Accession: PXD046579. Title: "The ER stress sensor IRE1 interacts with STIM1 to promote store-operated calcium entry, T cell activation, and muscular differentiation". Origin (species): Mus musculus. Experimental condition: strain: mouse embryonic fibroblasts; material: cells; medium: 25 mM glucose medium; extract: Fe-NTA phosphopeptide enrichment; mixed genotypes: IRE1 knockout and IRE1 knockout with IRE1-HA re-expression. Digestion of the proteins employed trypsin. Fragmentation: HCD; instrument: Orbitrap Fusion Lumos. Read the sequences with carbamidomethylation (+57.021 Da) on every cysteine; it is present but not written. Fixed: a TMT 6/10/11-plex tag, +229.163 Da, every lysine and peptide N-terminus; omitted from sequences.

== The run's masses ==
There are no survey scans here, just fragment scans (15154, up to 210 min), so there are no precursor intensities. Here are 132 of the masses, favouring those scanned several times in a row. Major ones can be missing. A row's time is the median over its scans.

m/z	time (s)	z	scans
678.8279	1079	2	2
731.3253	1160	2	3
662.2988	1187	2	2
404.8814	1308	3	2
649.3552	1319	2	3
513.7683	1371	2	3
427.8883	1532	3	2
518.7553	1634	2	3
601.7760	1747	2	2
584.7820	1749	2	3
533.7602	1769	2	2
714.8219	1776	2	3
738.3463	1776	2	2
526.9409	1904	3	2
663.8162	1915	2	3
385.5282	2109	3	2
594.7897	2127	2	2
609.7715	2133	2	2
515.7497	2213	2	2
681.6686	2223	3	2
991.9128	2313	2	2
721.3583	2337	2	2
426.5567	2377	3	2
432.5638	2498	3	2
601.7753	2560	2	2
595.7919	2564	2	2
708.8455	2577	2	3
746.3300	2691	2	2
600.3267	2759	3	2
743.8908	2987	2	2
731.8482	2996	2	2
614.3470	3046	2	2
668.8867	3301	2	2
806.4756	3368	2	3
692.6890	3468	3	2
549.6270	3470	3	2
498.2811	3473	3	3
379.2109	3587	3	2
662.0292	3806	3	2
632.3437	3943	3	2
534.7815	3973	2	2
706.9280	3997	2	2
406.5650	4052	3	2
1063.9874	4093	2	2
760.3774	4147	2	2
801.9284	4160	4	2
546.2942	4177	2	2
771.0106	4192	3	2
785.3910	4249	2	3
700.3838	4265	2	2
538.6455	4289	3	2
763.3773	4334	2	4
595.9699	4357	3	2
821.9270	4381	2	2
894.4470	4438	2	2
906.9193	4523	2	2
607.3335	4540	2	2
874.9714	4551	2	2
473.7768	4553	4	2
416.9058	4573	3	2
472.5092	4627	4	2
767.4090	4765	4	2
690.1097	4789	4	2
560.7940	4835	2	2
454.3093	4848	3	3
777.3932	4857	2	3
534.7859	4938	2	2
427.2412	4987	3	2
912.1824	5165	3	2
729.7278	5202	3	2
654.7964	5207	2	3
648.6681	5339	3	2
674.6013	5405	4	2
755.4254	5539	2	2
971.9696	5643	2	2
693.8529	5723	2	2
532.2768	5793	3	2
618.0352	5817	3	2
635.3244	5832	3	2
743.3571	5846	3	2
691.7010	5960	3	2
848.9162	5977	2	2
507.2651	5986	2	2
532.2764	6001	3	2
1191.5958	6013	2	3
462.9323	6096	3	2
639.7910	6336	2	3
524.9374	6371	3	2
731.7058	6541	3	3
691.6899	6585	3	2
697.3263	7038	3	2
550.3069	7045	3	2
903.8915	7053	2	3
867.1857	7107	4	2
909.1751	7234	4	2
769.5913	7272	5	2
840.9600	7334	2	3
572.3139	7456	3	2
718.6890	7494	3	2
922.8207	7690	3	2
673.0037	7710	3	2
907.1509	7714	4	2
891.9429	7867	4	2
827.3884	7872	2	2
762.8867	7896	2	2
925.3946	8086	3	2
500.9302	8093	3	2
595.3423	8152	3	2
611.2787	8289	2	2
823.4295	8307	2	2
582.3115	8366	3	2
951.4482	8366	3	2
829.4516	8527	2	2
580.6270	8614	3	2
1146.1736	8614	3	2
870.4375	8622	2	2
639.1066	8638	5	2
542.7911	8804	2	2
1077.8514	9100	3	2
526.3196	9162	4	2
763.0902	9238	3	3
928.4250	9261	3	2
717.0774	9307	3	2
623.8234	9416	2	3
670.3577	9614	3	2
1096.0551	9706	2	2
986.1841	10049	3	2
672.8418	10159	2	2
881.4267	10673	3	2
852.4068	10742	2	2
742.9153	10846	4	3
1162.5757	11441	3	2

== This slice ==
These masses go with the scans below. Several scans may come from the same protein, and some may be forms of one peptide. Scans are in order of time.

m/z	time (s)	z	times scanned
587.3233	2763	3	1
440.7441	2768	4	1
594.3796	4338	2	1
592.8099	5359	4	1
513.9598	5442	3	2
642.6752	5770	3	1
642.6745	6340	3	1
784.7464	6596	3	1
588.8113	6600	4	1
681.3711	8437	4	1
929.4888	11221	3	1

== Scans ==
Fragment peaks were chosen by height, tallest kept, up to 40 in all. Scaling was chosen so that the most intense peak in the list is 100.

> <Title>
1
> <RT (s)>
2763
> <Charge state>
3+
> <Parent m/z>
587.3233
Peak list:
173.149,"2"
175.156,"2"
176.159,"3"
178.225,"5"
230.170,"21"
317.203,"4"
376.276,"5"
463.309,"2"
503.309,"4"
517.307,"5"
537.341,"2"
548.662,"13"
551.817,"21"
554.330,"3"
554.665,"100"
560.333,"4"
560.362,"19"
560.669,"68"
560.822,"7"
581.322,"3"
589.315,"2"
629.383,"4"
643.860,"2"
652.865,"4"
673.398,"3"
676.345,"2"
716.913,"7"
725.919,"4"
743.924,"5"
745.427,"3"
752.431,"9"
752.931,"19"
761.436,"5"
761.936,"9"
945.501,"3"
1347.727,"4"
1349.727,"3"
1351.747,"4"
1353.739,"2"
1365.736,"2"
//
Proposed peptides: {"STGNSKS(+79.97)PSK": 0.99}
Peaks accounted for:
- y1, 376.276
- y2, 463.309
- y3, 560.362
- b1, 317.203
- b4, 589.315
- b5, 676.345
- b6^2, 517.307
- y4-98, 629.383
- y6-98^2, 537.341
- y9-98^2, 673.398
- b7-98^2, 551.817
- b9-98^2, 643.860
- parent-98^3, 554.665
- parent-18^3, 581.322
- intact tag, 230.170

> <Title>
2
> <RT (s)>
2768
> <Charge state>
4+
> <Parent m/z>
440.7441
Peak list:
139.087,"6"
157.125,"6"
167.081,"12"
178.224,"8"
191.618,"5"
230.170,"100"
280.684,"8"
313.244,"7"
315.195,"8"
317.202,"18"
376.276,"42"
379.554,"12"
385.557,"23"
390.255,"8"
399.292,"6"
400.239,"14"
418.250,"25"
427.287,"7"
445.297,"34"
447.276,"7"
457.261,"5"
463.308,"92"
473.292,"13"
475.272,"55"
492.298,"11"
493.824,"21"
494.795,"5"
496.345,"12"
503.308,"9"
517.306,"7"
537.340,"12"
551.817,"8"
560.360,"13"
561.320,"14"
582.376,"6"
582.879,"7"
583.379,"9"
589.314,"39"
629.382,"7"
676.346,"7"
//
The same neutral mass as scan 1, in a different charge state and at about the same time. The peaks in common include scan 1's b1, b4, b5, b6^2, y1, y2 and y3.
Proposed peptides: {"STGNSKS(+79.97)PSK": 0.99}
Peaks accounted for:
- y1, 376.276
- y2, 463.308
- y3, 560.360
- y3^2, 280.684
- b1, 317.202
- b2, 418.250
- b3, 475.272
- b4, 589.314
- b5, 676.346
- b6^2, 517.306
- y2-18, 445.297
- y4-98, 629.382
- y4-98^2, 315.195
- y5-98^2, 493.824
- y6-98^2, 537.340
- b2-18, 400.239
- b3-18, 457.261
- b7-98^2, 551.817
- a2, 390.255
- a3, 447.276
- a4, 561.320
- intact tag, 230.170

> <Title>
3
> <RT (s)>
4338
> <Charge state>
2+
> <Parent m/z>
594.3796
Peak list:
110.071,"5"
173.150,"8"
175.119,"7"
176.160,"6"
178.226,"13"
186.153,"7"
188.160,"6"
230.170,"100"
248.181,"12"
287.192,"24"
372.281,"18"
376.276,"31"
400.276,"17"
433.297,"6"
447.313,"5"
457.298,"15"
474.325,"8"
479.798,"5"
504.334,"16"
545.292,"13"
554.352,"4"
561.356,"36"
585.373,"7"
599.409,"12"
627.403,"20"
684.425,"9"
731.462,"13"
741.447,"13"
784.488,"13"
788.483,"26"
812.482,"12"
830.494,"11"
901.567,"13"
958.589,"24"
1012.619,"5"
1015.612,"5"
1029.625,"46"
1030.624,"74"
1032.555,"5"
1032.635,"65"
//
Proposed peptides: {"GILNGQK": 0.98}
Peaks accounted for:
- y1, 376.276
- y2, 504.334
- y3, 561.356
- y5, 788.483
- y6, 901.567
- b1, 287.192
- b2, 400.276
- b4, 627.403
- b5, 684.425
- b6, 812.482
- a2, 372.281
- a4, 599.409
- a6, 784.488
- parent-18^2, 585.373
- intact tag, 230.170

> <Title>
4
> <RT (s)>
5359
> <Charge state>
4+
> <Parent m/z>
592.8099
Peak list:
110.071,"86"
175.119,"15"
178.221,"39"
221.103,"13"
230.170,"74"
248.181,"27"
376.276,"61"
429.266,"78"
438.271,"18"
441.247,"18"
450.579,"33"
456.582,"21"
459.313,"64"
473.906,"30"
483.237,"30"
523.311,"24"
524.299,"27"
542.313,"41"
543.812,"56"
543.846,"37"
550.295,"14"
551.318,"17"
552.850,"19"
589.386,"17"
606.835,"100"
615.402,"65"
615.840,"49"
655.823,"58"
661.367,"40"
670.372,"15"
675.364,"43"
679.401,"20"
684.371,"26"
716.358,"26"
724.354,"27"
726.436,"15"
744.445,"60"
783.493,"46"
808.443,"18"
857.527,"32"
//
Proposed peptides: {"NSKS(+79.97)PEEHLEGVM(+15.99)K": 0.85, "NS(+79.97)KSPEEHLEGVM(+15.99)K": 0.15}
The peaks do not settle the modification site.
Fragments explained for the leading candidate:
- y1, 376.276
- y2, 523.311
- y4, 679.401
- y5, 808.443
- b7^2, 655.823
- b8^2, 724.354
- b8^3, 483.237
- y2-64, 459.313
- y4-64, 615.402
- y5-64, 744.445
- b4-98, 857.527
- b4-98^2, 429.266
- b6-98^2, 542.313
- b7-98^2, 606.835
- b8-98^2, 675.364
- immonium H, 110.071
- intact tag, 230.170

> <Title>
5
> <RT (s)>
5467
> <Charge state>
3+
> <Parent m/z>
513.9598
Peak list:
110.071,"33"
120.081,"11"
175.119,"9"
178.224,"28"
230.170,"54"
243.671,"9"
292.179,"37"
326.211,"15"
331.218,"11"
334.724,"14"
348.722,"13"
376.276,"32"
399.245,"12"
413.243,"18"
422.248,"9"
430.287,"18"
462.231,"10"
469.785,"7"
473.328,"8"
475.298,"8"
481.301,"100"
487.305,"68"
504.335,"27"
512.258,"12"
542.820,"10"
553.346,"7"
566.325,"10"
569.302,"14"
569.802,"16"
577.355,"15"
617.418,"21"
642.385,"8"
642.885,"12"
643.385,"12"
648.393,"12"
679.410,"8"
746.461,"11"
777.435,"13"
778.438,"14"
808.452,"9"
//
Proposed peptides: {"RQS(+79.97)LELQK": 0.99}
Peaks accounted for:
- y1, 376.276
- y2, 504.335
- y3, 617.418
- y4, 746.461
- b5^2, 462.231
- y2-17, 487.305
- b3-98^2, 292.179
- b4-98^2, 348.722
- b5-98^2, 413.243
- b6-98^2, 469.785
- parent-98^3, 481.301
- intact tag, 230.170

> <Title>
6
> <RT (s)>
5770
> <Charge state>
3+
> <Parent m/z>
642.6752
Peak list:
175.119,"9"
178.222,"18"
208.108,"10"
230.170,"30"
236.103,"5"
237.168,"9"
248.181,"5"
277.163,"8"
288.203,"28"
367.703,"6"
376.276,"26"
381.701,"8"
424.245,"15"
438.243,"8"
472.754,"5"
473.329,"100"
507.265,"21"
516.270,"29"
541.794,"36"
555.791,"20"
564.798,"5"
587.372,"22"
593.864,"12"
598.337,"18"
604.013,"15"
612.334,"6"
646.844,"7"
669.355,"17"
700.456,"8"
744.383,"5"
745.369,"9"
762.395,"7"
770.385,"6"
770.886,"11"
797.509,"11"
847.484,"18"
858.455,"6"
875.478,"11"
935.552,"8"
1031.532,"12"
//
Proposed peptides: {"RDSSSLS(+79.97)SPLNPK": 0.60, "RDSSSLSS(+79.97)PLNPK": 0.35}
The peaks do not settle the modification site.
Fragments explained for the leading candidate:
- y1, 376.276
- y2, 473.329
- y2^2, 237.168
- y3, 587.372
- y4, 700.456
- y5, 797.509
- b5, 762.395
- b5^2, 381.701
- b6, 875.478
- b6^2, 438.243
- b5-18, 744.383
- b5-17, 745.369
- b6-17, 858.455
- b7-98^2, 472.754
- b8-98, 1031.532
- b8-98^2, 516.270
- b9-98^2, 564.798
- a6, 847.484
- intact tag, 230.170

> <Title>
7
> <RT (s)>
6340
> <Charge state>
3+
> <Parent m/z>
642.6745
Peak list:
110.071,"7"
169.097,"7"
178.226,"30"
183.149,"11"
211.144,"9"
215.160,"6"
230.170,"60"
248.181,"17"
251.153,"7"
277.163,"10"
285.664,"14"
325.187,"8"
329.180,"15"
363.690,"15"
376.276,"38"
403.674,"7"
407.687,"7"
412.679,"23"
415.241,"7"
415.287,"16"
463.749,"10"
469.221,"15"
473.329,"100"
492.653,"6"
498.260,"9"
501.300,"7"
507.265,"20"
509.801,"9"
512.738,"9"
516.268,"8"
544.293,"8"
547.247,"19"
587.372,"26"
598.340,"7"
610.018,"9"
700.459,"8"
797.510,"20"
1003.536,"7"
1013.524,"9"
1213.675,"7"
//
Proposed peptides: {"RDS(+79.97)SSLSSPLNPK": 0.85, "RDSS(+79.97)SLSSPLNPK": 0.10}
The peaks do not settle the modification site.
Fragments explained for the leading candidate:
- y1, 376.276
- y2, 473.329
- y3, 587.372
- y4, 700.459
- y5, 797.510
- b2, 501.300
- b2^2, 251.153
- b3-98^2, 285.664
- b4-98^2, 329.180
- b5-18^2, 412.679
- b6-18^2, 469.221
- b7-18^2, 512.738
- b8-98^2, 516.268
- parent-98^3, 610.018
- int PL-28, 183.149
- int PL, 211.144
- int PLN, 325.187
- intact tag, 230.170

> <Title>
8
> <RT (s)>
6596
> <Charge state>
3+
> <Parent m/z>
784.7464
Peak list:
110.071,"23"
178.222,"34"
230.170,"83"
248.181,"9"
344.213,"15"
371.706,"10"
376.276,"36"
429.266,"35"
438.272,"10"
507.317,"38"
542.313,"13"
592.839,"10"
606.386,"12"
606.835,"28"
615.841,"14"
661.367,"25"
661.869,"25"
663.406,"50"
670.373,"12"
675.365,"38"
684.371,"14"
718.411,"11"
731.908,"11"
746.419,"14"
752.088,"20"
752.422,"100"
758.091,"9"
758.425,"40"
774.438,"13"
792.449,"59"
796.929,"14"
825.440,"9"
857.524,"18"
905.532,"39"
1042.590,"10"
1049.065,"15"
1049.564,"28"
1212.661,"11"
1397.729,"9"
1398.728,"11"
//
Compared with scan 4, this peptide measures about 15.99 Da lighter. The peaks in common include that scan's y1. Shifted by that mass: that scan's y2 to 507.317, y4 to 663.406, y5 to 792.449.
Proposed peptides: {"NSKS(+79.97)PEEHLEGVMK": 0.80, "NS(+79.97)KSPEEHLEGVMK": 0.20}
The peaks do not settle the modification site.
Fragments explained for the leading candidate:
- y1, 376.276
- y2, 507.317
- y3, 606.386
- y4, 663.406
- y5, 792.449
- y6, 905.532
- y7, 1042.590
- y10, 1397.729
- b1, 344.213
- y5-18, 774.438
- b4-98, 857.524
- b4-98^2, 429.266
- b6-98^2, 542.313
- b7-98, 1212.661
- b7-98^2, 606.835
- b8-98^2, 675.365
- b9-98^2, 731.908
- parent-98^3, 752.088
- immonium H, 110.071
- intact tag, 230.170
- y10 iso1, 1398.728

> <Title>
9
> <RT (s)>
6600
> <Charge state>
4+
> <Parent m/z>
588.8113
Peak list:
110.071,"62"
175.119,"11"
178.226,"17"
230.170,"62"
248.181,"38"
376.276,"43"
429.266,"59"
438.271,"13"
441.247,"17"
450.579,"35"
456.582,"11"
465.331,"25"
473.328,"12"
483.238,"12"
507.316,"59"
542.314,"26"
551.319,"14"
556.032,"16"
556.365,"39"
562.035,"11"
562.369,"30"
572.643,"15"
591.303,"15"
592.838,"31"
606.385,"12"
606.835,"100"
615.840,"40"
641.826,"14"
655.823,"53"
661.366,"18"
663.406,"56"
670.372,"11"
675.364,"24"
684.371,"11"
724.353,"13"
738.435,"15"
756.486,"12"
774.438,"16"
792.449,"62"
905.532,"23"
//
Compared with scan 4, this peptide measures about 15.99 Da lighter. The peaks in common include scan 4's b7^2, b8^2, b8^3 and y1. Shifted by that mass: that scan's y2 to 507.316, y4 to 663.406, y5 to 792.449.
Proposed peptides: {"NSKS(+79.97)PEEHLEGVMK": 0.85, "NS(+79.97)KSPEEHLEGVMK": 0.15}
The peaks do not settle the modification site.
Fragments explained for the leading candidate:
- y1, 376.276
- y2, 507.316
- y3, 606.385
- y4, 663.406
- y5, 792.449
- y6, 905.532
- b6^2, 591.303
- b7^2, 655.823
- b8^2, 724.353
- b8^3, 483.238
- y5-18, 774.438
- b4-98^2, 429.266
- b6-98^2, 542.314
- b7-98^2, 606.835
- b8-98^2, 675.364
- immonium H, 110.071
- intact tag, 230.170

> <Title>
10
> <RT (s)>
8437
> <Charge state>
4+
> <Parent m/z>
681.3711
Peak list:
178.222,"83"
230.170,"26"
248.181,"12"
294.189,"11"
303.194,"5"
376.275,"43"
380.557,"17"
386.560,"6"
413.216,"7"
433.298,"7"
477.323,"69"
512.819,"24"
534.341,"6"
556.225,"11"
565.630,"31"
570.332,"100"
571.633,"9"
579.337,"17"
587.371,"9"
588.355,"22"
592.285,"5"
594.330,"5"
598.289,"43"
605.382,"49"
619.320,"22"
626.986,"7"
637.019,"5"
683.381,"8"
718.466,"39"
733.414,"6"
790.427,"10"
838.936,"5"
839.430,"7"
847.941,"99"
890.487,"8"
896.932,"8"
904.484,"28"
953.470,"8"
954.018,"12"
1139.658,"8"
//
Proposed peptides: {"S(+79.97)RPKDDPEVDDLVLQTK": 0.99}
Peaks accounted for:
- y1, 376.275
- y2, 477.323
- y3, 605.382
- y3^2, 303.194
- y4, 718.466
- b6^2, 619.320
- b6^3, 413.216
- b11^2, 896.932
- b11^3, 598.289
- b12^2, 953.470
- y3-18, 587.371
- y3-17, 588.355
- y3-18^2, 294.189
- b5-98^2, 512.819
- b6-98, 1139.658
- b6-98^2, 570.332
- b8-98^2, 683.381
- b10-98^2, 790.427
- b11-98^2, 847.941
- b12-98^2, 904.484
- b13-98^2, 954.018
- int PEVDD, 556.225
- intact tag, 230.170

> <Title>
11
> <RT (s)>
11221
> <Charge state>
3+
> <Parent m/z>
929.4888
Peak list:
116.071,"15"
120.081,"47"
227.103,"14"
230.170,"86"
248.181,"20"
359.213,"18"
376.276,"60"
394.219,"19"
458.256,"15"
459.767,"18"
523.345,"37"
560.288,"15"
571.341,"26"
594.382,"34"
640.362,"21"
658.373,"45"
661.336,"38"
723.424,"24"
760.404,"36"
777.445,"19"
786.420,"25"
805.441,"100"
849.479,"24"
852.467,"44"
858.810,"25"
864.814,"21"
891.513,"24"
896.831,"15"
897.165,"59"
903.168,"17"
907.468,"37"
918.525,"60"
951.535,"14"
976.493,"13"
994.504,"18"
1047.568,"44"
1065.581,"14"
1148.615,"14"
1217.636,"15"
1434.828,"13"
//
Proposed peptides: {"ESNTVFSFLGLKPRPAS(+79.97)TAEP": 0.60, "ESNTVFSFLGLKPRPAST(+79.97)AEP": 0.30}
The peaks do not settle the modification site.
Fragments explained for the leading candidate:
- y1, 116.071
- b1, 359.213
- b3, 560.288
- b4, 661.336
- b5, 760.404
- b6, 907.468
- b7, 994.504
- b12^2, 891.513
- y2-18, 227.103
- y12-98, 1434.828
- b7-18, 976.493
- parent-98^3, 896.831
- immonium F, 120.081
- intact tag, 230.170

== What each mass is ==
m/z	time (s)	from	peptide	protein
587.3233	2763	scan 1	STGNSKS(+79.97)PSK	Baz1b
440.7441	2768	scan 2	STGNSKS(+79.97)PSK	Baz1b
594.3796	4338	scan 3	GILNGQK	Baz1b
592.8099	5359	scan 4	NSKS(+79.97)PEEHLEGVM(+15.99)K (site uncertain)	Baz1b
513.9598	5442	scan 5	RQS(+79.97)LELQK	Baz1b
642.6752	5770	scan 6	RDSSSLS(+79.97)SPLNPK (site uncertain)	Baz1b
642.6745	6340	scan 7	RDS(+79.97)SSLSSPLNPK (site uncertain)	Baz1b
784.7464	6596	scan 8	NSKS(+79.97)PEEHLEGVMK (site uncertain)	Baz1b
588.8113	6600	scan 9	NSKS(+79.97)PEEHLEGVMK (site uncertain)	Baz1b
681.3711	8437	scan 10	S(+79.97)RPKDDPEVDDLVLQTK	Baz1b
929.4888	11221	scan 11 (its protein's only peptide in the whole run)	ESNTVFSFLGLKPRPAS(+79.97)TAEP (site uncertain)	Sh3bgrl2 (rests on one peptide)

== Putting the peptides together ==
- Scans 1, 2, 3, 4, 5, 6, 7, 8, 9 and 10: 6 peptides of Tyrosine-protein kinase BAZ1B (Baz1b, Q9Z277). These scans cover residues 323-335, 358-371, 411-427, 1315-1331 and 1336-1343 of its 1479 residues.